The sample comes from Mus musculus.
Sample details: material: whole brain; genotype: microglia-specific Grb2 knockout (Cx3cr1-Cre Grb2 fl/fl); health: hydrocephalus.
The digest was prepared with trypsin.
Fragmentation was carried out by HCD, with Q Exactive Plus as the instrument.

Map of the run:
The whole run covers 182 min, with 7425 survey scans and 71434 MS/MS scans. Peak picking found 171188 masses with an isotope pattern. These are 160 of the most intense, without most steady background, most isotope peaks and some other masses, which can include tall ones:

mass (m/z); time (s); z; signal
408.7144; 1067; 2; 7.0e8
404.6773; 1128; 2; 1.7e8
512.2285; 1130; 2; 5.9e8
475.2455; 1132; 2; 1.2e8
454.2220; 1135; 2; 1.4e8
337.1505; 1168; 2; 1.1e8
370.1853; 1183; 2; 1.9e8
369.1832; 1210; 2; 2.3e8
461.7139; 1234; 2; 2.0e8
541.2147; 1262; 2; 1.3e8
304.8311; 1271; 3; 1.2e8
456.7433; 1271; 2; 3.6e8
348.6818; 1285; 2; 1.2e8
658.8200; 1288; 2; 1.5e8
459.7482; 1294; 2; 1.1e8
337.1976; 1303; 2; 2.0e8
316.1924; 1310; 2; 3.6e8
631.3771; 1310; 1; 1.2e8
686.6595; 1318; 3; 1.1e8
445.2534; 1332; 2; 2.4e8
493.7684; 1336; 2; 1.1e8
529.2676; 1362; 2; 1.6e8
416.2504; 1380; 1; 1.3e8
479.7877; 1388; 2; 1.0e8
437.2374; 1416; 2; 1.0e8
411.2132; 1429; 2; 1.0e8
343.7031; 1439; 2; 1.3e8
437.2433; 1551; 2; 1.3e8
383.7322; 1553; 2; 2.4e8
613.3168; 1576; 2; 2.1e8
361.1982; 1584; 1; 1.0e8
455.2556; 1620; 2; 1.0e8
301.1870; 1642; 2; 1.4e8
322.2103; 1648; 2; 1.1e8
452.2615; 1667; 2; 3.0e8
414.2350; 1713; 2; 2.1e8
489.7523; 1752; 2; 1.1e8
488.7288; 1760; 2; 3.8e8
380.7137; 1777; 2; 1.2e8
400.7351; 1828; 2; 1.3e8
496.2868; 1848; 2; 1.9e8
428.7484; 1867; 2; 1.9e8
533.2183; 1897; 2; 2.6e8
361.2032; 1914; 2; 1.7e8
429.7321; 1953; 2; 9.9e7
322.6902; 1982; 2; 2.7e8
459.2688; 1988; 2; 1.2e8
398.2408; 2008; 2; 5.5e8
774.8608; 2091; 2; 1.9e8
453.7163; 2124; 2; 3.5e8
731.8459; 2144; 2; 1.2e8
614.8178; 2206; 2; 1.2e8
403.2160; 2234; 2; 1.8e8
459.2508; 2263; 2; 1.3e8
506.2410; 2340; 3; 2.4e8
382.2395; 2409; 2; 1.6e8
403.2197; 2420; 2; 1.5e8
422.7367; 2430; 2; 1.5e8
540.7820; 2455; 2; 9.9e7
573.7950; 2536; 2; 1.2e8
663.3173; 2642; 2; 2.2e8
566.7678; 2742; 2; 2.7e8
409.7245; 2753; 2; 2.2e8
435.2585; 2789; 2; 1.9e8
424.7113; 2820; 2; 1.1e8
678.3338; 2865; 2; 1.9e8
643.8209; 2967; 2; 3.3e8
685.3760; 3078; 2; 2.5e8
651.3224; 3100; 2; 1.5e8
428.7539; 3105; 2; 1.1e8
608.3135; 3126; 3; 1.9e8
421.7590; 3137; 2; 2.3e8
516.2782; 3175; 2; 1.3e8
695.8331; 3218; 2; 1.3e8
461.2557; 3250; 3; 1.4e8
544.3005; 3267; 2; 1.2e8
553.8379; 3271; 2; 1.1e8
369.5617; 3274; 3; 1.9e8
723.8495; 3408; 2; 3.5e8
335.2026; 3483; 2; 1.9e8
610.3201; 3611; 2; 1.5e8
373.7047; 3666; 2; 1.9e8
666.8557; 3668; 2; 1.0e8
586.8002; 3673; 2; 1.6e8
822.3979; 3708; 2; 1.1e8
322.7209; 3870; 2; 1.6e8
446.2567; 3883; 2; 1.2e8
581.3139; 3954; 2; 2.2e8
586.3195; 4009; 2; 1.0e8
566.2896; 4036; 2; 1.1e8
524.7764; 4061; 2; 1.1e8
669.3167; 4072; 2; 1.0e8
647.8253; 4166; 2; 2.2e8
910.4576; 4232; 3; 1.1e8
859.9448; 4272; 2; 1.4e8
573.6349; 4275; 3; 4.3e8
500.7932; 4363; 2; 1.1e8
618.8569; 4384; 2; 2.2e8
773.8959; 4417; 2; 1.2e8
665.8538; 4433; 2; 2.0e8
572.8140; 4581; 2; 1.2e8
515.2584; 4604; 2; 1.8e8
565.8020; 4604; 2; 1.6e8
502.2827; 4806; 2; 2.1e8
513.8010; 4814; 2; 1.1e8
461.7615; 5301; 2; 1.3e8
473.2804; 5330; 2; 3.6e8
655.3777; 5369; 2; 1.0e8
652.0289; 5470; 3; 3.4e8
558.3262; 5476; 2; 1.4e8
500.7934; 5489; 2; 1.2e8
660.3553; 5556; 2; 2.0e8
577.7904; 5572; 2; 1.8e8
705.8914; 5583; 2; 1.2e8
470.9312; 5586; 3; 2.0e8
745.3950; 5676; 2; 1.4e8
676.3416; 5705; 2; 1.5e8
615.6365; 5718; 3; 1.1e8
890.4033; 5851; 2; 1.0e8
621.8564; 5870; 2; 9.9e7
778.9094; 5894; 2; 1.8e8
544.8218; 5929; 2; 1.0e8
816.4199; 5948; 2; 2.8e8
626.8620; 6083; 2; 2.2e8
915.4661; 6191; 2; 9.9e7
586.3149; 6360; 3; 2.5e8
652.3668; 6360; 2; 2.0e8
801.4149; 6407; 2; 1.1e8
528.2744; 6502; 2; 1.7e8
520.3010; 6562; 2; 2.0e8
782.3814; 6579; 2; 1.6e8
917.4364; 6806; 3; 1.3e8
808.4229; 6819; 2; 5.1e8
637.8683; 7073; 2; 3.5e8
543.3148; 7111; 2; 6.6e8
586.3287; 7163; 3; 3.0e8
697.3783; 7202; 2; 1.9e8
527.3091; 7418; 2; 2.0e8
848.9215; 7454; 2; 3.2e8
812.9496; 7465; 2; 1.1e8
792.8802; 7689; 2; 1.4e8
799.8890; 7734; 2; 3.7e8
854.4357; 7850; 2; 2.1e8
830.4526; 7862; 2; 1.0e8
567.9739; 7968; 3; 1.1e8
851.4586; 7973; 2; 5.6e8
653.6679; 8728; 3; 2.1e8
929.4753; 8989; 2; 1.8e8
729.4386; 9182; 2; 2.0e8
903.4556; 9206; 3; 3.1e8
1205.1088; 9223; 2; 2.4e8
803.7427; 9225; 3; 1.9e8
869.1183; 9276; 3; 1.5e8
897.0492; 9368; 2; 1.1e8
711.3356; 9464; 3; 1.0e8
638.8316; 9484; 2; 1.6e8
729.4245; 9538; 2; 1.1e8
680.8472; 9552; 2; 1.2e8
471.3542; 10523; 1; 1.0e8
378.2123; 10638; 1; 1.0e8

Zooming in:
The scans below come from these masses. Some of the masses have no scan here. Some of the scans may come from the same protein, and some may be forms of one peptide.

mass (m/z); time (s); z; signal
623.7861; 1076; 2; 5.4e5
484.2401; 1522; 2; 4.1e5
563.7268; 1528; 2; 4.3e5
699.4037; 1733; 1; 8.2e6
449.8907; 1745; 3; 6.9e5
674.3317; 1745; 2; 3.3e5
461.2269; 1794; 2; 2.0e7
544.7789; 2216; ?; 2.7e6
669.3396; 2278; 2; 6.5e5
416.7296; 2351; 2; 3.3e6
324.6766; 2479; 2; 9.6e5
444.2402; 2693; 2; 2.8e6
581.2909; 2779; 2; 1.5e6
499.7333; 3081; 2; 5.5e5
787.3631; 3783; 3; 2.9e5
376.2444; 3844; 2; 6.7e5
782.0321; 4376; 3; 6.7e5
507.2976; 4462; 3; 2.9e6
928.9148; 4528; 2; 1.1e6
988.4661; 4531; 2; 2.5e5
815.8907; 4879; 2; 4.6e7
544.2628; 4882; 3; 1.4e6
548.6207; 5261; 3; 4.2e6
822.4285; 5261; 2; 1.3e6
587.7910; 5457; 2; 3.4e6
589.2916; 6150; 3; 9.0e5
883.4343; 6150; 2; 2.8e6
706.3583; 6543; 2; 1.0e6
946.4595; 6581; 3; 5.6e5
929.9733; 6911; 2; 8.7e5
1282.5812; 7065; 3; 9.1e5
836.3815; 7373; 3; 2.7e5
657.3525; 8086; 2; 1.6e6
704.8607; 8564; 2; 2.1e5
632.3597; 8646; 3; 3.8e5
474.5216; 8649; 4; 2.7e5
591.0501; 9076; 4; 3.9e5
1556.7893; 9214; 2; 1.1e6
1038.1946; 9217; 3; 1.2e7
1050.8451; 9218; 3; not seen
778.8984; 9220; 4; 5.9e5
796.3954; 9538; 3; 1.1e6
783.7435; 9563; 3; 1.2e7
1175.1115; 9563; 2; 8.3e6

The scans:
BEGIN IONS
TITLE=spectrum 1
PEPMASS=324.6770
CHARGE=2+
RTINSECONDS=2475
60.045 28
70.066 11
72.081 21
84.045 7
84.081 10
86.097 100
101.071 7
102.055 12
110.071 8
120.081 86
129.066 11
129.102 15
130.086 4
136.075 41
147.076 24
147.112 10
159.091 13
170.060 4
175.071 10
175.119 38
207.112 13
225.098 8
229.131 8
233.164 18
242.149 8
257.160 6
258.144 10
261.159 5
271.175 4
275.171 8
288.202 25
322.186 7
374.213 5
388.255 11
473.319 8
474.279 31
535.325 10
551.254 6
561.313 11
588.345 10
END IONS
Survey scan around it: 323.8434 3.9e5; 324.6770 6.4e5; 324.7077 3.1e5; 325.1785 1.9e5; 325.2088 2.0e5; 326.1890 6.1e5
Likeliest peptide: SSGGRGK
Estimated probability: 0.40
Source protein: Olfactory receptor (Or9i14, Q8VG65), if the peptide is right
Identified fragments: y1 (147.112) | y5 (474.279) | y6 (561.313) | b2 (175.071) | y1-H2O (129.102) | y1-NH3 (130.086) | y5-NH3++ (229.131) | a1 (60.045) | a2 (147.076) | immonium K-NH3 (84.081)

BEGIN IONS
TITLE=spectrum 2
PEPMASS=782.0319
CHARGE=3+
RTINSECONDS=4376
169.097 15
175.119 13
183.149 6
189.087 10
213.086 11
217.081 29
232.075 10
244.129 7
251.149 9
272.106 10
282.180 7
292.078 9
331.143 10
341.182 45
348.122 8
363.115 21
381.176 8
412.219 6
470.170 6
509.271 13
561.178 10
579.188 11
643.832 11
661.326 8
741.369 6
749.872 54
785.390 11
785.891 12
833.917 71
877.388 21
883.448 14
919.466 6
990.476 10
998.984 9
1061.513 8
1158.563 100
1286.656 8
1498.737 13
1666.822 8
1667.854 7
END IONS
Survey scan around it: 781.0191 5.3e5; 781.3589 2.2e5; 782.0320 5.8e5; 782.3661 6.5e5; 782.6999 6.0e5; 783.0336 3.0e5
Likeliest peptide: SEMC(+57.02)AVPAPDKPALSEEEVER
Estimated probability: 0.99
Source protein: Eukaryotic translation initiation factor 4 gamma 3 (Eif4g3, Q80XI3)
Identified fragments: y1 (175.119) | y7 (877.388) | y8 (990.476) | y9 (1061.513) | y10 (1158.563) | y11 (1286.656) | y11++ (643.832) | y13 (1498.737) | y13++ (749.872) | y14++ (785.390) | y15 (1666.822) | y15++ (833.917) | y16++ (883.448) | y18++ (998.984) | b2 (217.081) | b3 (348.122) | b5 (579.188) | b5-H2O (561.178) | a2 (189.087) | internal PA (169.097) | internal PD (213.086) | internal C(+57.02)A (232.075) | internal DK (244.129) | internal PAL (282.180) | internal MC(+57.02) (292.078) | internal C(+57.02)AV (331.143) | internal PDK (341.182) | internal MC(+57.02)A (363.115) | internal PAPD (381.176) | internal APDK (412.219) | internal PAPDK (509.271) | y14++ 13C (785.891)

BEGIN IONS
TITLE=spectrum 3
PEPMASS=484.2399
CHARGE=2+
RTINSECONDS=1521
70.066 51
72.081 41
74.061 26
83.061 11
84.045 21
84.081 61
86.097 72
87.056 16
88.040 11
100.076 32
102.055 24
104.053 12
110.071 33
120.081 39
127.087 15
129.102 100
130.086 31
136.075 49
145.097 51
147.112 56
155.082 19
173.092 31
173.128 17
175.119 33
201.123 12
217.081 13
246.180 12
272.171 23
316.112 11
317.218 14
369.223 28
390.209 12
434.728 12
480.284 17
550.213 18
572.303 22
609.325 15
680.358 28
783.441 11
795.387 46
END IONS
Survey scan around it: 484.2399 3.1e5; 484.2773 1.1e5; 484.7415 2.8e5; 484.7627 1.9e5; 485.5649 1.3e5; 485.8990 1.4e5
Likeliest peptide: ATDAEYAVK
Estimated probability: 0.99
Source protein: Ribosomal protein S6 kinase alpha-2 (Rps6ka2, Q9WUT3)
Identified fragments: y1 (147.112) | y2 (246.180) | y3 (317.218) | y4 (480.284) | y5 (609.325) | y6 (680.358) | y7 (795.387) | b2 (173.092) | y1-H2O (129.102) | y1-NH3 (130.086) | b2-H2O (155.082) | a2 (145.097) | internal DAE (316.112) | immonium V (72.081) | immonium T (74.061) | immonium E-H2O (84.045) | immonium K-NH3 (84.081) | immonium D (88.040) | immonium E (102.055) | immonium Y (136.075)

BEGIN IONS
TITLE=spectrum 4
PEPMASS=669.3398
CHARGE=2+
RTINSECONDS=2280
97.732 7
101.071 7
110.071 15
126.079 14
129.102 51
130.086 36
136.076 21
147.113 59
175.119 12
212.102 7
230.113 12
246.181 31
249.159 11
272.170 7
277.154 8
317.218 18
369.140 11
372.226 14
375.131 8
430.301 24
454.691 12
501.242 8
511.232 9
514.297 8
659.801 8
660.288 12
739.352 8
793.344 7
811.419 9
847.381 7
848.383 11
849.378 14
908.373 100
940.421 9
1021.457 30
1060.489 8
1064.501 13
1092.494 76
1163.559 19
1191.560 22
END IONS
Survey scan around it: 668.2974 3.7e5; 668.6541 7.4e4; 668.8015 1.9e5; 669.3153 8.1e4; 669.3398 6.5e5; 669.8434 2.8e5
Likeliest peptide: SRQEYEDIAVK
Estimated probability: 0.99
Source protein: UDP-N-acetylglucosamine--peptide N-acetylglucosaminyltransferase 110 kDa subunit (Ogt, Q8CGY8)
Identified fragments: y1 (147.113) | y2 (246.181) | y3 (317.218) | y4 (430.301) | b4 (501.242) | b6 (793.344) | b7 (908.373) | b7++ (454.691) | b8 (1021.457) | b8++ (511.232) | b9 (1092.494) | b10 (1191.560) | y1-H2O (129.102) | y1-NH3 (130.086) | a9 (1064.501) | a10 (1163.559) | immonium Q (101.071) | immonium Y (136.076)

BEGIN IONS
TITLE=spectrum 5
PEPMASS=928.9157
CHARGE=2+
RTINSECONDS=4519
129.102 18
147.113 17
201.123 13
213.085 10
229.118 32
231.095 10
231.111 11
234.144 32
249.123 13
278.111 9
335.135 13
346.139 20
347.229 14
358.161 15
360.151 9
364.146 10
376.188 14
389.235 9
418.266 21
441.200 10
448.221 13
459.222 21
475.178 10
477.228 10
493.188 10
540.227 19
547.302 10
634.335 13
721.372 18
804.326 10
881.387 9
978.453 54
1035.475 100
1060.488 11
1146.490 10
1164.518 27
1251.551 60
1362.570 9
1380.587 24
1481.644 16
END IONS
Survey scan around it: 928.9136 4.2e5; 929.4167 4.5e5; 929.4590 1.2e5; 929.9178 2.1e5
Likeliest peptide: LDFTESEGPC(+57.02)SSEALSK
Estimated probability: 0.99
Source protein: Eukaryotic translation initiation factor 4 gamma 3 (Eif4g3, Q80XI3)
Identified fragments: y1 (147.113) | y2 (234.144) | y3 (347.229) | y4 (418.266) | y5 (547.302) | y6 (634.335) | y7 (721.372) | y8++ (441.200) | y9 (978.453) | y10 (1035.475) | y11 (1164.518) | y12 (1251.551) | y13 (1380.587) | y14 (1481.644) | b2 (229.118) | b3 (376.188) | b4 (477.228) | y1-H2O (129.102) | y11-H2O (1146.490) | y13-H2O (1362.570) | b4-H2O (459.222) | b7-H2O (804.326) | a2 (201.123) | internal TE-H2O (213.085) | internal TE (231.095) | internal FT-H2O (231.111) | internal FT (249.123) | internal DFTE (493.188)

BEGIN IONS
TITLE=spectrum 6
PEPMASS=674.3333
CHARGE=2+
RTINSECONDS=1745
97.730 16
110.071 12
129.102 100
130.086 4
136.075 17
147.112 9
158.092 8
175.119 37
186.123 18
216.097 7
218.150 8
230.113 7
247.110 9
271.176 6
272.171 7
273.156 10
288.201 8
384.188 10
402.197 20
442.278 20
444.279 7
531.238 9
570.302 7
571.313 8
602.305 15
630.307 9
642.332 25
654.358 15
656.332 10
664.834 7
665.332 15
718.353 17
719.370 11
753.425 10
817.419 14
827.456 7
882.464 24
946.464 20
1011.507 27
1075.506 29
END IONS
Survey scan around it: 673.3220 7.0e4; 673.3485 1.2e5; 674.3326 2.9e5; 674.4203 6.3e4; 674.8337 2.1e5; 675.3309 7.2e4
Likeliest peptide: SGKEEVM(+15.99)EGPLR
Estimated probability: 0.99
Source protein: Intercellular adhesion molecule 5 (Icam5, Q60625)
Identified fragments: y1 (175.119) | y2 (288.201) | y4 (442.278) | y5 (571.313) | y6 (718.353) | y7 (817.419) | y8 (946.464) | y9 (1075.506) | y10++ (602.305) | b3 (273.156) | b4 (402.197) | b5 (531.238) | b6 (630.307) | y1-NH3 (158.092) | y2-NH3 (271.176) | y6-CH4SO (654.358) | y7-CH4SO (753.425) | y8-CH4SO (882.464) | y9-CH4SO (1011.507) | y10-CH4SO++ (570.302) | b4-H2O (384.188) | precursor-CH4SO++ (642.332) | internal GK (186.123) | internal VM(+15.99) (247.110)

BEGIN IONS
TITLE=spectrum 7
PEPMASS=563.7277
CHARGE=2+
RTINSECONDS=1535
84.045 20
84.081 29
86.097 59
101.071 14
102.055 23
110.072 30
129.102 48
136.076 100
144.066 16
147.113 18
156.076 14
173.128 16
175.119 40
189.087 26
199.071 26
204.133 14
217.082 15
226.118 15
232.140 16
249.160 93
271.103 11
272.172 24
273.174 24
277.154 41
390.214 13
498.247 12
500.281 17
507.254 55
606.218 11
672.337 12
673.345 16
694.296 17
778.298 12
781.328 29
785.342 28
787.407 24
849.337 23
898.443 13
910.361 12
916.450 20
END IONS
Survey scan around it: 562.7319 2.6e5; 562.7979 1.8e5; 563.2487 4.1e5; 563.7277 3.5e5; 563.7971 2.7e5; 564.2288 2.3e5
Likeliest peptide: DTESSGC(+57.02)WGK
Estimated probability: 0.99
Source protein: Catenin delta-2 (Ctnnd2, O35927)
Identified fragments: y1 (147.113) | y2 (204.133) | y3 (390.214) | y6 (694.296) | y7 (781.328) | y8 (910.361) | b2 (217.082) | y1-H2O (129.102) | b2-H2O (199.071) | a2 (189.087) | immonium E-H2O (84.045) | immonium K-NH3 (84.081) | immonium E (102.055)

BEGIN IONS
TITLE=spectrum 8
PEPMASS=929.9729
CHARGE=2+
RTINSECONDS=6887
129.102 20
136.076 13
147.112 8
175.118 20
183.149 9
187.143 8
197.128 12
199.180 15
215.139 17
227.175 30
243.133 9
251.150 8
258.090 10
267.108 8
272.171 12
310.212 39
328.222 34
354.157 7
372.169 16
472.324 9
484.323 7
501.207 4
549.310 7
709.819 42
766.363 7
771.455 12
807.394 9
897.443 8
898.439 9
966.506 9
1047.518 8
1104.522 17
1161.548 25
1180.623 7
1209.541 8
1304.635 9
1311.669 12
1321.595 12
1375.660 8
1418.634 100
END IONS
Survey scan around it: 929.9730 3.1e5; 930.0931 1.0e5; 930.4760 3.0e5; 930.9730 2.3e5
Likeliest peptide: LLTLPC(+57.02)GPAEEEFVQR
Estimated probability: 0.99
Source protein: Small ribosomal subunit protein uS9m (Mrps9, Q9D7N3)
Identified fragments: y1 (175.118) | y4 (549.310) | y6 (807.394) | y9 (1104.522) | y10 (1161.548) | y12 (1418.634) | y12++ (709.819) | y13++ (766.363) | b2 (227.175) | b3 (328.222) | b3-H2O (310.212) | a2 (199.180) | internal LT-CO (187.143) | internal LT-H2O (197.128) | internal LT (215.139) | internal PC(+57.02) (258.090)

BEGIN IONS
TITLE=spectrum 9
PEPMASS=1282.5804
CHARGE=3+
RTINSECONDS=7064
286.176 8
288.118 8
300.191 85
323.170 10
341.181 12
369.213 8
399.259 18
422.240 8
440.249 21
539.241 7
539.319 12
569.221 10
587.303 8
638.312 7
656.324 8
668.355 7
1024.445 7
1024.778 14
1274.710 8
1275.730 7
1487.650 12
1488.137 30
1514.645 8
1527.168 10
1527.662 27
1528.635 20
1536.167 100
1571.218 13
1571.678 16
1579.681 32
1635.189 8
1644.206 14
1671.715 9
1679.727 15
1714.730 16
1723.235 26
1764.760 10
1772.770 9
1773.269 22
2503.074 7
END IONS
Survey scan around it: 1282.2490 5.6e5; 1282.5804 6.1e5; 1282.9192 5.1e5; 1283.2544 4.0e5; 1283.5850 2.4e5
Likeliest peptide: TVVVSAESPPQMDESSCPSHQTWLEGAEATALACSAR
Estimated probability: 0.45
Source protein: Intercellular adhesion molecule 5 (Icam5, Q60625), if the peptide is right
Identified fragments: b3 (300.191) | b4 (399.259) | b29++ (1527.662) | y29-NH3++ (1528.635) | y30-H2O++ (1571.678) | y32-H2O++ (1671.715) | y34-H2O++ (1764.760) | b6-H2O (539.319) | b7-H2O (668.355) | internal VVS (286.176) | internal SAE (288.118) | internal PPQ (323.170)

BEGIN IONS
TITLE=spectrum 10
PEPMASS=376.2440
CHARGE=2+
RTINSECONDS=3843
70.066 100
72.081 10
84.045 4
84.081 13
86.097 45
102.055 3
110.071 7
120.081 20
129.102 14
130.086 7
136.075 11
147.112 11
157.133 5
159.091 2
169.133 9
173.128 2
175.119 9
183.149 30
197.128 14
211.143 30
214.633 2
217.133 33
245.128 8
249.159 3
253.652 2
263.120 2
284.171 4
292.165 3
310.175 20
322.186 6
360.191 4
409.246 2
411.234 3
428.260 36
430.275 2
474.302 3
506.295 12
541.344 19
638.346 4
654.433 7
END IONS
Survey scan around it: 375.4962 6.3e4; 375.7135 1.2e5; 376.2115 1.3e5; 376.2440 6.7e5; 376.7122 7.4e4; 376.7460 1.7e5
Likeliest peptide: PLLPVGR
Estimated probability: 0.95
Source protein: Eukaryotic translation initiation factor 4 gamma 3 (Eif4g3, Q80XI3)
Identified fragments: y1 (175.119) | y4 (428.260) | y4++ (214.633) | y5 (541.344) | y6 (654.433) | b2 (211.143) | y4-NH3 (411.234) | a2 (183.149) | internal PV-CO (169.133) | internal PV (197.128) | immonium P (70.066) | immonium V (72.081) | immonium L/I (86.097)

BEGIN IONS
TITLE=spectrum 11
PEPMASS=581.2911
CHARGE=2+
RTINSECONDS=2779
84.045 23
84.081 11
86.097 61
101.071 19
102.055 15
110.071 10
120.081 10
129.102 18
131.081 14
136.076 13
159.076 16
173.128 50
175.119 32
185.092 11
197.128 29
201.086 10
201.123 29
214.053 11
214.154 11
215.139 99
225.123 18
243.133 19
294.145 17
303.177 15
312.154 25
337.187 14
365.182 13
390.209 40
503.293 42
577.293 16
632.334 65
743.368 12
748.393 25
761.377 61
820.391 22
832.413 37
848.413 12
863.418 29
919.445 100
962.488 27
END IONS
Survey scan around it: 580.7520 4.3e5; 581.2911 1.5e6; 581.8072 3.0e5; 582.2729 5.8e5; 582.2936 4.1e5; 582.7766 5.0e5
Likeliest peptide: ELSAEELSQR
Estimated probability: 0.99
Source protein: Eukaryotic translation initiation factor 4 gamma 3 (Eif4g3, Q80XI3)
Identified fragments: y1 (175.119) | y2 (303.177) | y3 (390.209) | y4 (503.293) | y5 (632.334) | y6 (761.377) | y7 (832.413) | y8 (919.445) | b2 (243.133) | y6-H2O (743.368) | b2-H2O (225.123) | b3-H2O (312.154) | a1 (102.055) | a2 (215.139) | internal SA-CO (131.081) | internal SA (159.076) | internal LS-CO (173.128) | internal AE (201.086) | internal LS (201.123) | immonium E-H2O (84.045) | immonium L/I (86.097) | immonium Q (101.071)

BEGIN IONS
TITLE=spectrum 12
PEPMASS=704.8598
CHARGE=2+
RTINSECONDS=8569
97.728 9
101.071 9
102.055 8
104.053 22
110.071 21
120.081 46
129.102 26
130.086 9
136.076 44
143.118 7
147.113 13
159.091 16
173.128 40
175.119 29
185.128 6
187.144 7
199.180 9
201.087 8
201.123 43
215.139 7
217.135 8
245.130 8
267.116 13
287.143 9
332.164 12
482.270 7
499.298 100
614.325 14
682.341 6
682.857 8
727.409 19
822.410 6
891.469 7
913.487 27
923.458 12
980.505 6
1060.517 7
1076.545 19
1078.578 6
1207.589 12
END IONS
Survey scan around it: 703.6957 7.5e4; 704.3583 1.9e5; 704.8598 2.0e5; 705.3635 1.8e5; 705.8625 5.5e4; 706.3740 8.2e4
Likeliest peptide: no reliable match

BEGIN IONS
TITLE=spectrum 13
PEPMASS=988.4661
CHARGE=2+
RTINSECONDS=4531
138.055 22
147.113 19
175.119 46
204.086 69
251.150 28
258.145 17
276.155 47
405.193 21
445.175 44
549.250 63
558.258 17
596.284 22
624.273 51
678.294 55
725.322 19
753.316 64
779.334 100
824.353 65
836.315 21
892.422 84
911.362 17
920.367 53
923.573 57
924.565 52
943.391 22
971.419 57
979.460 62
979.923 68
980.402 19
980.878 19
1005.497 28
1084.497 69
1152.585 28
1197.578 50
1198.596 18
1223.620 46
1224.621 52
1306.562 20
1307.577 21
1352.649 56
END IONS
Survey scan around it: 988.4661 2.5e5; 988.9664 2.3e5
Likeliest peptide: VGGTDGHEAFLLTEGSEEK
Estimated probability: 0.99
Source protein: Mitofusin-2 (Mfn2, Q80U63)
Identified fragments: y1 (147.113) | y2 (276.155) | y3 (405.193) | y5 (549.250) | y6 (678.294) | y7 (779.334) | y8 (892.422) | y9 (1005.497) | y10 (1152.585) | y11 (1223.620) | y12 (1352.649) | b7 (624.273) | b8 (753.316) | b9 (824.353) | b10 (971.419) | b11 (1084.497) | b12 (1197.578) | y2-H2O (258.145) | a8 (725.322) | precursor-H2O++ (979.460) | y11 13C (1224.621)

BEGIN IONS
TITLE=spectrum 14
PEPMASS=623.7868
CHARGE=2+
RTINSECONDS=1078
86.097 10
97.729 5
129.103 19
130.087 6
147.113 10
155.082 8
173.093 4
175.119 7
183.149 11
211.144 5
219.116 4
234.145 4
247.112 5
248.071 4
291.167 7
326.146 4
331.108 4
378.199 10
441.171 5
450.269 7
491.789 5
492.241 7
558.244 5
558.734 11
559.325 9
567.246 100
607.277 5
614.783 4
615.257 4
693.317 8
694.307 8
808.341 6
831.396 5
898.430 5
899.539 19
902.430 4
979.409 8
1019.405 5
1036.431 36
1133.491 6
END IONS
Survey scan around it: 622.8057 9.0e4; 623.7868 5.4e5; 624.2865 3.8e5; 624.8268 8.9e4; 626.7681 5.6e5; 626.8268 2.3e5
Likeliest peptide: LPGGNNSN(+0.98)NSGSK
Estimated probability: 0.55
Also possible: LPGGNN(+0.98)SNNSGSK (0.35)
Source protein: Catenin delta-2 (Ctnnd2, O35927)
Identified fragments (top candidate): y1 (147.113) | y2 (234.145) | y3 (291.167) | y4 (378.199) | y5 (492.241) | y6 (607.277) | y7 (694.307) | y8 (808.341) | y10 (979.409) | y11 (1036.431) | y12 (1133.491) | y12++ (567.246) | b2 (211.144) | y1-H2O (129.103) | y1-NH3 (130.087) | y11-NH3 (1019.405) | y12-H2O++ (558.244) | y12-NH3++ (558.734) | a2 (183.149) | precursor-H2O++ (614.783) | internal PG (155.082) | internal PGGN (326.146) | immonium L/I (86.097)

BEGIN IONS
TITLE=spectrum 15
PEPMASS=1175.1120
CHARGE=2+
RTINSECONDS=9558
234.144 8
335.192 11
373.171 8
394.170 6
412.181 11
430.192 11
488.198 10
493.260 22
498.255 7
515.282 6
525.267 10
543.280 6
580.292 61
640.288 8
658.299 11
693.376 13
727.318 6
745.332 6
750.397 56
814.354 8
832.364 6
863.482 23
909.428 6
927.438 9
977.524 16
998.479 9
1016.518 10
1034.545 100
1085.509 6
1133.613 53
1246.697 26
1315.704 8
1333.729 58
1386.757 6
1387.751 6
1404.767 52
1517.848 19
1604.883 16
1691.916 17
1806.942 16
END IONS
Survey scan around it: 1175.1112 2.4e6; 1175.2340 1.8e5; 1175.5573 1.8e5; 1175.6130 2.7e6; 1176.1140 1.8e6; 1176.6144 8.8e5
Likeliest peptide: GLGSDLDSSLASLVGNLGISGTTSK
Estimated probability: 0.99
Source protein: Clathrin coat assembly protein AP180 (Snap91, Q61548)
Identified fragments: y2 (234.144) | y3 (335.192) | y5 (493.260) | y6 (580.292) | y7 (693.376) | y8 (750.397) | y9 (863.482) | y10 (977.524) | y11 (1034.545) | y12 (1133.613) | y13 (1246.697) | y14 (1333.729) | y15 (1404.767) | y16 (1517.848) | y17 (1604.883) | y18 (1691.916) | y19 (1806.942) | b5 (430.192) | b6 (543.280) | b7 (658.299) | b8 (745.332) | b9 (832.364) | y15-H2O (1386.757) | y15-NH3 (1387.751) | b5-H2O (412.181) | b6-H2O (525.267) | b7-H2O (640.288) | b8-H2O (727.318) | b9-H2O (814.354) | b10-H2O (927.438) | b11-H2O (998.479) | b12-H2O (1085.509) | a6 (515.282) | internal LGSD (373.171)

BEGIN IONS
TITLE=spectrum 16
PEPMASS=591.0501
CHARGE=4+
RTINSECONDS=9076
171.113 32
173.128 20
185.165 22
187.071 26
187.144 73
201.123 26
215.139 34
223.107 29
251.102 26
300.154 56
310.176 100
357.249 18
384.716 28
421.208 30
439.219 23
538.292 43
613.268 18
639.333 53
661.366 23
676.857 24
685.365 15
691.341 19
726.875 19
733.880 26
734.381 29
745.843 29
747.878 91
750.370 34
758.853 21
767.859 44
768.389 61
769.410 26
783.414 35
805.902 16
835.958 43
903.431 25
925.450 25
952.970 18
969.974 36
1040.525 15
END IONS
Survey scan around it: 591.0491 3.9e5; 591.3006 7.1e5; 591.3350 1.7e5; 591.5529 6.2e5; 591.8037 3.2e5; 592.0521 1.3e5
Likeliest peptide: LGEIVTTIPTIGFNVETVEYK + a calcium ion in place of two protons (+37.947 Da) (site open)
Estimated probability: 0.40
Source protein: ADP-ribosylation factor 1 (Arf1, P84078) (or a close relative), if the peptide is right
Identified fragments: y2 (310.176) | y3 (439.219) | y4 (538.292) | y5 (639.333) | y13++ (767.859) | y16++ (925.450) | b2 (171.113) | b3 (300.154) | y3-H2O (421.208) | y13-H2O++ (758.853)

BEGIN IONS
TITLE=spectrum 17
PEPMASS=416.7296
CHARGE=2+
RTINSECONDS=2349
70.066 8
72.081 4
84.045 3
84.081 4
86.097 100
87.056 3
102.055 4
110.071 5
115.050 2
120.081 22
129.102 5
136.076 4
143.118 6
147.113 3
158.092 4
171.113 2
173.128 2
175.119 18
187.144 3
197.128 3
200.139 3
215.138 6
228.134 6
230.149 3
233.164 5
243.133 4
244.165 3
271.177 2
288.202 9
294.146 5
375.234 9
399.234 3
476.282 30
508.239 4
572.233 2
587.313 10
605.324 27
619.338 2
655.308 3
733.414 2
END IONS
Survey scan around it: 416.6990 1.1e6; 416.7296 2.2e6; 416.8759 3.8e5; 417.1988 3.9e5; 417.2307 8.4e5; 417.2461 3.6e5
Likeliest peptide: GGLETSLR
Estimated probability: 0.99
Source protein: Intercellular adhesion molecule 5 (Icam5, Q60625) (or a close relative)
Identified fragments: y1 (175.119) | y2 (288.202) | y3 (375.234) | y4 (476.282) | y5 (605.324) | b2 (115.050) | b3 (228.134) | y1-NH3 (158.092) | y2-NH3 (271.177) | y5-H2O (587.313) | a2 (87.056) | a3 (200.139) | internal GL-CO (143.118) | internal GL (171.113) | internal LE-CO (215.138) | internal LE (243.133) | immonium E-H2O (84.045) | immonium L/I (86.097) | immonium E (102.055)

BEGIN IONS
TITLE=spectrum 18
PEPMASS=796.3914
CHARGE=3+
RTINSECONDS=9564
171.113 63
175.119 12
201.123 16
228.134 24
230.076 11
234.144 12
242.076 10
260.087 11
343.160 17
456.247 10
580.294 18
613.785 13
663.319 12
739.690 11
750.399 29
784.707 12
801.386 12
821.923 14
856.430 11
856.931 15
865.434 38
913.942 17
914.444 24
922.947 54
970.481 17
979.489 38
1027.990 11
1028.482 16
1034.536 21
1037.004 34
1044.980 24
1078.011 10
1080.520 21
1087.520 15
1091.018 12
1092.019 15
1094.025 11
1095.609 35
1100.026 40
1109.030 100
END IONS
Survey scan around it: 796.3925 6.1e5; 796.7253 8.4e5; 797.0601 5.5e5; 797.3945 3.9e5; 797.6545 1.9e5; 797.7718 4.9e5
Likeliest peptide: unassigned

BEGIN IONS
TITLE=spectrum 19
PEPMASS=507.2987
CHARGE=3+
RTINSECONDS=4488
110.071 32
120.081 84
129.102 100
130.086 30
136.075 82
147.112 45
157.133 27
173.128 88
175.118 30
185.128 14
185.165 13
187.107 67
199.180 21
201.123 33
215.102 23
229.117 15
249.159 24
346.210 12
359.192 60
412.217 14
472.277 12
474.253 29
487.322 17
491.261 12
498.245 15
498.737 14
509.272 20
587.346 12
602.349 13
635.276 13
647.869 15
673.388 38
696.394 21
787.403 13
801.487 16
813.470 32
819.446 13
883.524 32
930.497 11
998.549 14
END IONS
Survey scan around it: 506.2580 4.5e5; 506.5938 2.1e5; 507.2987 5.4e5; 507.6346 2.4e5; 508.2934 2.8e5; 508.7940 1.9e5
Likeliest peptide: KPPAKDPLADLNIK
Estimated probability: 0.99
Source protein: Clathrin coat assembly protein AP180 (Snap91, Q61548)
Identified fragments: y1 (147.112) | y4 (487.322) | y5 (602.349) | y6 (673.388) | y8 (883.524) | y9 (998.549) | y12++ (647.869) | y13++ (696.394) | y1-H2O (129.102) | y1-NH3 (130.086) | y9-NH3++ (491.261) | internal PAKD (412.217) | internal PPAKD (509.272)

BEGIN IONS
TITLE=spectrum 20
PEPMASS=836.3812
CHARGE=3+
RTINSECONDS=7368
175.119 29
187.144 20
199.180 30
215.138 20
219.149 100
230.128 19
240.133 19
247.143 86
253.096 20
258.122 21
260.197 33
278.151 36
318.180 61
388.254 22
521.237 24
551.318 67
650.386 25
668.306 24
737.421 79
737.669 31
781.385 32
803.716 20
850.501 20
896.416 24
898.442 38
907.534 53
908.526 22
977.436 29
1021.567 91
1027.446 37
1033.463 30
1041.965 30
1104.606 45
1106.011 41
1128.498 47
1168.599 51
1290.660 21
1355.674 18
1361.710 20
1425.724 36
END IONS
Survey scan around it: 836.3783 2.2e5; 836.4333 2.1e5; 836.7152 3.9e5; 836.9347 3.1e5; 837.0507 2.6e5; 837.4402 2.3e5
Likeliest peptide: unidentified
A peptide near this m/z would explain some peaks: FVAWM(+15.99)NGLSVYQIK, 2+, precursor 836.43. Ions: b2 (247.143) | y2 (260.197) | b3 (318.180) | y3 (388.254) | y4 (551.318) | y5 (650.386) | y6 (737.421) | y7 (850.501) | y9 (1021.567) | y10 (1168.599) | y12 (1425.724)

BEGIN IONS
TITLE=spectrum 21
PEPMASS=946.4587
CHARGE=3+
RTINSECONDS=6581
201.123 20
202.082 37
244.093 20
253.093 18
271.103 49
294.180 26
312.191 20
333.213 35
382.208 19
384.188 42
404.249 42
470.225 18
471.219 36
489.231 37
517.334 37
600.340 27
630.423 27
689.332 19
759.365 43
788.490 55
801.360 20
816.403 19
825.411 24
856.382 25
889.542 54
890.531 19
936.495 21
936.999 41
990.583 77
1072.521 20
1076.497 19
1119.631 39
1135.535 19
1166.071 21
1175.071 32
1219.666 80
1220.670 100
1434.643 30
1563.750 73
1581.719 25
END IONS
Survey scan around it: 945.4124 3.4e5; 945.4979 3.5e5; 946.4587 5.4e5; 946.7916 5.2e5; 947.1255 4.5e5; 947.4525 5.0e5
Likeliest peptide: NSSLSPGLNTSNGDGSETETTSAILASVK
Estimated probability: 0.90
Source protein: Catenin delta-2 (Ctnnd2, O35927)
Identified fragments: y3 (333.213) | y4 (404.249) | y5 (517.334) | y6 (630.423) | y8 (788.490) | y9 (889.542) | y10 (990.583) | y11 (1119.631) | y12 (1220.670) | y24++ (1175.071) | b2 (202.082) | b5 (489.231) | y24-H2O++ (1166.071) | b3-H2O (271.103) | b4-H2O (384.188) | b5-H2O (471.219) | internal SL (201.123) | internal PGLN (382.208)

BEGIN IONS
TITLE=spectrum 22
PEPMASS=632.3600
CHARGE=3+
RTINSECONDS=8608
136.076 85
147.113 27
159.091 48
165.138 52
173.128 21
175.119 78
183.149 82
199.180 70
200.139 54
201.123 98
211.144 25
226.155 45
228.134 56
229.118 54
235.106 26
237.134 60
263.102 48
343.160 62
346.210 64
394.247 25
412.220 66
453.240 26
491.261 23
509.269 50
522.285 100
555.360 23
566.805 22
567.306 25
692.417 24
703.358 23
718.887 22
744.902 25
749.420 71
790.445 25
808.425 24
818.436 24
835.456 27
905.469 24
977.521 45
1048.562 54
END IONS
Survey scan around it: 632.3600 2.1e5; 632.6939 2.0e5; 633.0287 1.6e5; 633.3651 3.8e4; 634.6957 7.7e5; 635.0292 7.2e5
Compared with scan 19, the neutral mass is about 375.18 Da heavier. Moved by the same mass, divided by the ion's charge: scan 19's y1 to 522.285 (y4 here), y5 to 977.521 (y8 here), y6 to 1048.562 (y9 here), y12++ to 835.456 (y15++ here).
Likeliest peptide: KPPAKDPLADLNIKDFL
Estimated probability: 0.90
Source protein: Clathrin coat assembly protein AP180 (Snap91, Q61548)
Identified fragments: y4 (522.285) | y6 (749.420) | y8 (977.521) | y9 (1048.562) | y15++ (835.456) | b2 (226.155) | b4 (394.247) | internal DLN (343.160) | internal PAKD (412.220) | internal PPAKD (509.269)

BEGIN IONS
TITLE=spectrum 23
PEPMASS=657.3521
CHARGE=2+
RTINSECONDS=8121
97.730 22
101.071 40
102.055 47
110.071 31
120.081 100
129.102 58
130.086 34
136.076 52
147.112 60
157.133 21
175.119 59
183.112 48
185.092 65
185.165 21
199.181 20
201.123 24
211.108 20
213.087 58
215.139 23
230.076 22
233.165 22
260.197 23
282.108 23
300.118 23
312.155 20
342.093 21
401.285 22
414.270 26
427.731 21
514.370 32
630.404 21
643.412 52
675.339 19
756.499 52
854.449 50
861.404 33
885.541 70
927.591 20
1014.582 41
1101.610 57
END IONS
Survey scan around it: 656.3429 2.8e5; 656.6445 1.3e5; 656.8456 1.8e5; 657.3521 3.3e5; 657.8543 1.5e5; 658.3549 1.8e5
Likeliest peptide: DPSEEIEILLR
Estimated probability: 0.99
Source protein: Ribosomal protein S6 kinase alpha-2 (Rps6ka2, Q9WUT3) (or a close relative)
Identified fragments: y1 (175.119) | y3 (401.285) | y4 (514.370) | y5 (643.412) | y6 (756.499) | y7 (885.541) | y8 (1014.582) | y9 (1101.610) | b2 (213.087) | b3 (300.118) | b3-H2O (282.108) | a2 (185.092) | immonium E (102.055)

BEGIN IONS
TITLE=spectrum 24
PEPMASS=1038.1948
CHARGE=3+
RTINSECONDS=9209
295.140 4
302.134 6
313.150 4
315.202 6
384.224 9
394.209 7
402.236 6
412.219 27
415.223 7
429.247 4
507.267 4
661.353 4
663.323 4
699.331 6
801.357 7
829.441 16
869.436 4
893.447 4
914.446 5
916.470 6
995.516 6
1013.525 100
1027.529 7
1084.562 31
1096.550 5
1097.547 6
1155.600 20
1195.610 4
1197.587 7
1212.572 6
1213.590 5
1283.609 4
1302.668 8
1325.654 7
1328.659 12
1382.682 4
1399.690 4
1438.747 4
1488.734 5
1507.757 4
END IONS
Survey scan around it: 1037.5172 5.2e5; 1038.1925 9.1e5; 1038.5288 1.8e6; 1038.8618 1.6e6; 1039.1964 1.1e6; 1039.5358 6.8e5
Likeliest peptide: GASPVPESSLTADLLSVDAFAAPSPASTASPAK
Estimated probability: 0.99
Source protein: Clathrin coat assembly protein AP180 (Snap91, Q61548)
Identified fragments: y3 (315.202) | y4 (402.236) | y7 (661.353) | y9 (829.441) | y9++ (415.223) | y10 (916.470) | y11 (1013.525) | y11++ (507.267) | y12 (1084.562) | y13 (1155.600) | y14 (1302.668) | y16 (1488.734) | b4 (313.150) | b5 (412.219) | b12 (1097.547) | b13 (1212.572) | b14 (1325.654) | b15 (1438.747) | y4-H2O (384.224) | y11-H2O (995.516) | b4-H2O (295.140) | b5-H2O (394.209) | b16-H2O (1507.757) | internal SVD (302.134)

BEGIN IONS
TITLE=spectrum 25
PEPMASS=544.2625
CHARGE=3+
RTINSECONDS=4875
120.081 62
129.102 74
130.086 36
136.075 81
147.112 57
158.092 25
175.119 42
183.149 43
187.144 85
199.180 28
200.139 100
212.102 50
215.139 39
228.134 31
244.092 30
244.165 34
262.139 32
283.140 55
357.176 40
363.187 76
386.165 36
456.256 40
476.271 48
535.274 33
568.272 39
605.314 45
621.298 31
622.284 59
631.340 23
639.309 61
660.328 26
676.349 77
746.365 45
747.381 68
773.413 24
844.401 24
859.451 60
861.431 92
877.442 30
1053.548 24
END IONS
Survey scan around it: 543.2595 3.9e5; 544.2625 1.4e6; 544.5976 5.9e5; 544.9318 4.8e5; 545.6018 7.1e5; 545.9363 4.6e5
Likeliest peptide: QDLPNAMNAAEITDK
Estimated probability: 0.99
Source protein: ADP-ribosylation factor 1 (Arf1, P84078) (or a close relative)
Identified fragments: y1 (147.112) | y2 (262.139) | y3 (363.187) | y4 (476.271) | y5 (605.314) | y6 (676.349) | y7 (747.381) | y8 (861.431) | b2 (244.092) | b3 (357.176) | b5 (568.272) | b6 (639.309) | y1-H2O (129.102) | y1-NH3 (130.086) | y8-NH3 (844.401) | b6-H2O (621.298) | b6-NH3 (622.284) | internal IT-CO (187.144) | internal PN (212.102) | internal IT (215.139) | internal PNA (283.140) | internal NAAE (386.165)

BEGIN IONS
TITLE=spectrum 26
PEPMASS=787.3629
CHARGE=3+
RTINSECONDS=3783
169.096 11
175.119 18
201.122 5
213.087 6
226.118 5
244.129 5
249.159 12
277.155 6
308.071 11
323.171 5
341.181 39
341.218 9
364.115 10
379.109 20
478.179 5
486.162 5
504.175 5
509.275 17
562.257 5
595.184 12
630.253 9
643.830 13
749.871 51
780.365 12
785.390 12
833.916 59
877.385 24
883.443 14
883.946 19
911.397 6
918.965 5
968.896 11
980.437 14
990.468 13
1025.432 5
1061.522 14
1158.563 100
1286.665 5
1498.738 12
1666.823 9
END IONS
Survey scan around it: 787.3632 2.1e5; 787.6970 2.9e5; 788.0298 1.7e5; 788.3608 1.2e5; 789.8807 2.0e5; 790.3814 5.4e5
Compared with scan 2, the neutral mass is about 15.99 Da heavier. Recurring here: scan 2's y11, y11++, y13, y13++, y14++, y15, y15++ and y16++. Moved by the same mass: scan 2's b3 to 364.115, b5 to 595.184.
Likeliest peptide: SEM(+15.99)C(+57.02)AVPAPDKPALSEEEVER
Estimated probability: 0.99
Source protein: Eukaryotic translation initiation factor 4 gamma 3 (Eif4g3, Q80XI3)
Identified fragments: y1 (175.119) | y7 (877.385) | y8 (990.468) | y9 (1061.522) | y10 (1158.563) | y11 (1286.665) | y11++ (643.830) | y13 (1498.738) | y13++ (749.871) | y14++ (785.390) | y15 (1666.823) | y15++ (833.916) | y16++ (883.443) | y17++ (918.965) | b3 (364.115) | b5 (595.184) | b6-CH4SO (630.253) | internal PA (169.096) | internal LS (201.122) | internal PD (213.087) | internal DK (244.129) | internal M(+15.99)C(+57.02) (308.071) | internal PDK (341.181) | internal M(+15.99)C(+57.02)A (379.109) | internal M(+15.99)C(+57.02)AV (478.179) | y16++ 13C (883.946)

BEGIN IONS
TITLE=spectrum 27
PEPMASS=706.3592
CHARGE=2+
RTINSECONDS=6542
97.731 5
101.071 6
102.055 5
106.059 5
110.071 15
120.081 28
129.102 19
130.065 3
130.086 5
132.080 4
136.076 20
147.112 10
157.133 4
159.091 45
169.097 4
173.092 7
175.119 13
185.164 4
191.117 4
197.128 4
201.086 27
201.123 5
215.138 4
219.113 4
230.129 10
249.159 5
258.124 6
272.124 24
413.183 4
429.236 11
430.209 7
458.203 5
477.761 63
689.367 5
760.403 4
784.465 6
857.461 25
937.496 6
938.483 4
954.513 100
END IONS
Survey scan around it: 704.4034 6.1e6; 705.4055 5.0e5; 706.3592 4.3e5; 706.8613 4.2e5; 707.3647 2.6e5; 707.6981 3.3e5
Likeliest peptide: AEAWPPAQISWR
Estimated probability: 0.99
Source protein: Intercellular adhesion molecule 5 (Icam5, Q60625)
Identified fragments: y1 (175.119) | y5 (689.367) | y6 (760.403) | y7 (857.461) | y7++ (429.236) | y8 (954.513) | y8++ (477.761) | b2 (201.086) | b3 (272.124) | b4 (458.203) | y8-NH3 (937.496) | a2 (173.092) | a4 (430.209) | internal PA (169.097) | internal IS (201.123) | internal AW-CO (230.129) | internal AW (258.124) | immonium Q (101.071) | immonium E (102.055) | immonium W (159.091)

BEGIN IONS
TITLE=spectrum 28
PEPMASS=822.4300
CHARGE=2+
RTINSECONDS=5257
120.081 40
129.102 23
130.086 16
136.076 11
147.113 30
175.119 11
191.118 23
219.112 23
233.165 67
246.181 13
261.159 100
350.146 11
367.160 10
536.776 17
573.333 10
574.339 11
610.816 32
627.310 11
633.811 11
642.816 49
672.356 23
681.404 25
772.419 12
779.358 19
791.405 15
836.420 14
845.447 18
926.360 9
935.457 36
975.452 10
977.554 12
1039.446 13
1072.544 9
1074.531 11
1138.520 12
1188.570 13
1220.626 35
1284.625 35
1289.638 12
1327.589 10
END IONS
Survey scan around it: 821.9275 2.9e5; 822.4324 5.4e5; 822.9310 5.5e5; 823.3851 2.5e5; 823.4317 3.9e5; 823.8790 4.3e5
Likeliest peptide: FLVPDHVNM(+15.99)SELVK
Estimated probability: 0.90
Source protein: Microtubule-associated protein 1 light chain 3 alpha (Map1lc3a, Q91VR7)
Identified fragments: y1 (147.113) | y2 (246.181) | y7 (836.420) | y9 (1072.544) | y9++ (536.776) | y11 (1284.625) | y11++ (642.816) | b2 (261.159) | y1-H2O (129.102) | y1-NH3 (130.086) | y7-CH4SO (772.419) | y11-CH4SO (1220.626) | y11-CH4SO++ (610.816) | y11-H2O++ (633.811) | a2 (233.165) | internal PDH (350.146) | immonium F (120.081)

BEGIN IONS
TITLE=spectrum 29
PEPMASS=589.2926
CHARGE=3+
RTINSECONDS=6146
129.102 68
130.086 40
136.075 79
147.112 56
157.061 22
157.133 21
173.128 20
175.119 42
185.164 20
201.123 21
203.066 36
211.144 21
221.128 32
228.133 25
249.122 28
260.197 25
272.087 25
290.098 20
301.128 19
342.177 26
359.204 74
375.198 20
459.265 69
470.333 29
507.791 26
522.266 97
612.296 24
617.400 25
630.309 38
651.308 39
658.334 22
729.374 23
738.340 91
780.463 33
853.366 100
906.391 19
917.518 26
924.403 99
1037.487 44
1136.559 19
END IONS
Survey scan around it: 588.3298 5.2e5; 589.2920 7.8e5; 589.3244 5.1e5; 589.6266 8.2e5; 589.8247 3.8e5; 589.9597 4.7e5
Likeliest peptide: SDSLAGVVIADSEYPSR
Estimated probability: 0.99
Source protein: Synaptobrevin homolog YKT6 (Ykt6, Q9CQW1)
Identified fragments: y1 (175.119) | y3 (359.204) | y4 (522.266) | y5 (651.308) | y6 (738.340) | y7 (853.366) | y8 (924.403) | y9 (1037.487) | y10 (1136.559) | b2 (203.066) | b3 (290.098) | b7 (630.309) | b8 (729.374) | y3-NH3 (342.177) | y8-H2O (906.391) | b3-H2O (272.087) | b7-H2O (612.296) | internal SL-CO (173.128) | internal SL (201.123) | internal AGV (228.133) | immonium Y (136.075)

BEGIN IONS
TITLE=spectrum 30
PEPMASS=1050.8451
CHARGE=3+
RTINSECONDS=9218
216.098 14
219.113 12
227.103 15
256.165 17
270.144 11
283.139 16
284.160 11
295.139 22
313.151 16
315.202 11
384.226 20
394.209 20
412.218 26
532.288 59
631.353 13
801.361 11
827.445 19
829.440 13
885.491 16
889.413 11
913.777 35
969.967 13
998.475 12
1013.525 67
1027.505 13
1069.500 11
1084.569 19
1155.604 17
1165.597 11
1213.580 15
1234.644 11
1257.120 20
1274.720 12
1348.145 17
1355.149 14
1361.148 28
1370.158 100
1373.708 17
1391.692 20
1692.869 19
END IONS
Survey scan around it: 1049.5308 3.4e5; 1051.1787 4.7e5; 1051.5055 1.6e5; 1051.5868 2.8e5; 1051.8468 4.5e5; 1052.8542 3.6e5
Likeliest peptide: GASPVPESSLTADLLSVDAFAAPSPASTASPAK, carrying a calcium ion in place of two protons (+37.947 Da) at an undetermined site
Estimated probability: 0.40
Source protein: Clathrin coat assembly protein AP180 (Snap91, Q61548), if the peptide is right
Identified fragments: y3 (315.202) | y9 (829.440) | y11 (1013.525) | y12 (1084.569) | y13 (1155.604) | y15 (1373.708) | y20++ (969.967) | y21++ (1027.505) | y25++ (1213.580) | y26++ (1257.120) | y28++ (1370.158) | b3 (216.098) | b4 (313.151) | b5 (412.218) | y4-H2O (384.226) | y28-H2O++ (1361.148) | b4-H2O (295.139) | b5-H2O (394.209) | internal AF (219.113) | internal PE (227.103) | internal SPV (284.160)

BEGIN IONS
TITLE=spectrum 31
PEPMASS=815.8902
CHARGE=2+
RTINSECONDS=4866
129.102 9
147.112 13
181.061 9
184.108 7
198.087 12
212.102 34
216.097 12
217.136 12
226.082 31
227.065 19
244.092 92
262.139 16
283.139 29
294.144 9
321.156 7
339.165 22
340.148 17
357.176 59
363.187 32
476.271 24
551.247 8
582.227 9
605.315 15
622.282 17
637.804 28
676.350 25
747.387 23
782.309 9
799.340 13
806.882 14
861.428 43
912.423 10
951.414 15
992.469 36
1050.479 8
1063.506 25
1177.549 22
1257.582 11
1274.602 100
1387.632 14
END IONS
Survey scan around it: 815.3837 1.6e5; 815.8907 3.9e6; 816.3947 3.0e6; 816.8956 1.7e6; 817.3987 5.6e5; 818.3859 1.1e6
The same neutral mass as scan 25, at another charge and at about the same time. The peaks in common include scan 25's y1, y2, y3, y4, y5, y6, y7 and y8.
Likeliest peptide: QDLPNAMNAAEITDK
Estimated probability: 0.99
Source protein: ADP-ribosylation factor 1 (Arf1, P84078) (or a close relative)
Identified fragments: y1 (147.112) | y2 (262.139) | y3 (363.187) | y4 (476.271) | y5 (605.315) | y6 (676.350) | y7 (747.387) | y8 (861.428) | y9 (992.469) | y10 (1063.506) | y11 (1177.549) | y12 (1274.602) | y12++ (637.804) | b2 (244.092) | b3 (357.176) | y1-H2O (129.102) | y12-NH3 (1257.582) | b2-H2O (226.082) | b2-NH3 (227.065) | b3-H2O (339.165) | b3-NH3 (340.148) | b5-NH3 (551.247) | b6-NH3 (622.282) | a2 (216.097) | precursor-H2O++ (806.882) | internal PN-CO (184.108) | internal PN (212.102) | internal PNA (283.139)

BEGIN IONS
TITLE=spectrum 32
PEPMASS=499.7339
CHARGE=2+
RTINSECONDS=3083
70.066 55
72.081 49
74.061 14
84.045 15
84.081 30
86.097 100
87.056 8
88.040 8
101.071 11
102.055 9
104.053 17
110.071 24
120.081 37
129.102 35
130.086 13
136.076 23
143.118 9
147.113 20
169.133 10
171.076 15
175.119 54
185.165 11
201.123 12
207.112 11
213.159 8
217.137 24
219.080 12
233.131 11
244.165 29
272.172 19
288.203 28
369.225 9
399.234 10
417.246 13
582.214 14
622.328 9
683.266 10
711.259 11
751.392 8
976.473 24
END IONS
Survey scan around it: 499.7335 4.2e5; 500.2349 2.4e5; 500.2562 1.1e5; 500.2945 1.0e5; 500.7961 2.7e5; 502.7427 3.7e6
Likeliest peptide: unknown

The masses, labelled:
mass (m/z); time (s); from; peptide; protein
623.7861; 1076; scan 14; LPGGNNSN(+0.98)NSGSK (site uncertain); Ctnnd2
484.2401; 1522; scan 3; ATDAEYAVK; Rps6ka2
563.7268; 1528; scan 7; DTESSGC(+57.02)WGK; Ctnnd2
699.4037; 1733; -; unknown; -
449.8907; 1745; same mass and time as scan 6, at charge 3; SGKEEVM(+15.99)EGPLR; Icam5
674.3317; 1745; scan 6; SGKEEVM(+15.99)EGPLR; Icam5
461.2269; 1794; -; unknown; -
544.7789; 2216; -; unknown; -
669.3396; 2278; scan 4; SRQEYEDIAVK; Ogt
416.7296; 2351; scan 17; GGLETSLR; Icam5 (or a close relative)
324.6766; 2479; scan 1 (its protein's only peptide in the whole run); SSGGRGK (only a guess); Or9i14, if the peptide is right (rests on one peptide)
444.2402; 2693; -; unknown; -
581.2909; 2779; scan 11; ELSAEELSQR; Eif4g3
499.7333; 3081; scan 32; unknown; -
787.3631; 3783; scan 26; SEM(+15.99)C(+57.02)AVPAPDKPALSEEEVER; Eif4g3
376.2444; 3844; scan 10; PLLPVGR; Eif4g3
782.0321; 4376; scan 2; SEMC(+57.02)AVPAPDKPALSEEEVER; Eif4g3
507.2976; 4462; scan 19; KPPAKDPLADLNIK; Snap91
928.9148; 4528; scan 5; LDFTESEGPC(+57.02)SSEALSK; Eif4g3
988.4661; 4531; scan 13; VGGTDGHEAFLLTEGSEEK; Mfn2
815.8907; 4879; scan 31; QDLPNAMNAAEITDK; Arf1 (or a close relative)
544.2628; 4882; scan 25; QDLPNAMNAAEITDK; Arf1 (or a close relative)
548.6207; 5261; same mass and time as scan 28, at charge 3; FLVPDHVNM(+15.99)SELVK; Map1lc3a
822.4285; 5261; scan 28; FLVPDHVNM(+15.99)SELVK; Map1lc3a
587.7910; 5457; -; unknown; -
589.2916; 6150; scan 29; SDSLAGVVIADSEYPSR; Ykt6
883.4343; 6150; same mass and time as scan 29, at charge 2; SDSLAGVVIADSEYPSR; Ykt6
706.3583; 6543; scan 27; AEAWPPAQISWR; Icam5
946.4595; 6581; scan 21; NSSLSPGLNTSNGDGSETETTSAILASVK; Ctnnd2
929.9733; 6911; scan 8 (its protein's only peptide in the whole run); LLTLPC(+57.02)GPAEEEFVQR; Mrps9 (rests on one peptide)
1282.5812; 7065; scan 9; TVVVSAESPPQMDESSCPSHQTWLEGAEATALACSAR (only a guess); Icam5, if the peptide is right
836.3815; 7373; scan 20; unknown; -
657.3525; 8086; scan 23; DPSEEIEILLR; Rps6ka2 (or a close relative)
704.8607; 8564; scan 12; unknown; -
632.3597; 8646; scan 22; KPPAKDPLADLNIKDFL; Snap91
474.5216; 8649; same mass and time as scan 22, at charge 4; KPPAKDPLADLNIKDFL; Snap91
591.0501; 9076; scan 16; LGEIVTTIPTIGFNVETVEYK with a calcium ion in place of two protons (+37.947 Da); the site is not settled (only a guess); Arf1 (or a close relative), if the peptide is right
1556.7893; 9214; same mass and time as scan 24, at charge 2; GASPVPESSLTADLLSVDAFAAPSPASTASPAK; Snap91
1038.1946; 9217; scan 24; GASPVPESSLTADLLSVDAFAAPSPASTASPAK; Snap91
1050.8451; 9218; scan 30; GASPVPESSLTADLLSVDAFAAPSPASTASPAK + a calcium ion in place of two protons (+37.947 Da) (site open) (only a guess); Snap91, if the peptide is right
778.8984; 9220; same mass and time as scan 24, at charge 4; GASPVPESSLTADLLSVDAFAAPSPASTASPAK; Snap91
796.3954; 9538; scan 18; unknown; -
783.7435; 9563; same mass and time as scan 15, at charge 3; GLGSDLDSSLASLVGNLGISGTTSK; Snap91
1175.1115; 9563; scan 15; GLGSDLDSSLASLVGNLGISGTTSK; Snap91

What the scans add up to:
- Scans 2, 5, 10, 11 and 26: 4 peptides of Eukaryotic translation initiation factor 4 gamma 3 (Eif4g3, Q80XI3). These scans cover residues 1198-1218, 1339-1345, 1396-1412 and 1414-1423 of its 1579 residues.
- Scans 3 and 23: 2 peptides of Ribosomal protein S6 kinase alpha-2 (Rps6ka2, Q9WUT3). These scans cover residues 436-444 and 452-462 of its 733 residues. 1 of the peptides could also come from a close relative.
- Scans 6, 17 and 27: 3 peptides of Intercellular adhesion molecule 5 (Icam5, Q60625). These scans cover residues 65-72, 529-540 and 769-780 of its 917 residues. 1 of the peptides could also come from a close relative. Scan 9 may belong here too.
- Scans 7, 14 and 21: 3 peptides of Catenin delta-2 (Ctnnd2, O35927). These scans cover residues 28-56, 799-808 and 963-975 of its 1247 residues.
- Scans 15, 19, 22 and 24: 4 peptides of Clathrin coat assembly protein AP180 (Snap91, Q61548). These scans cover residues 598-630, 750-774 and 885-901 of its 901 residues. Scan 30 may belong here too.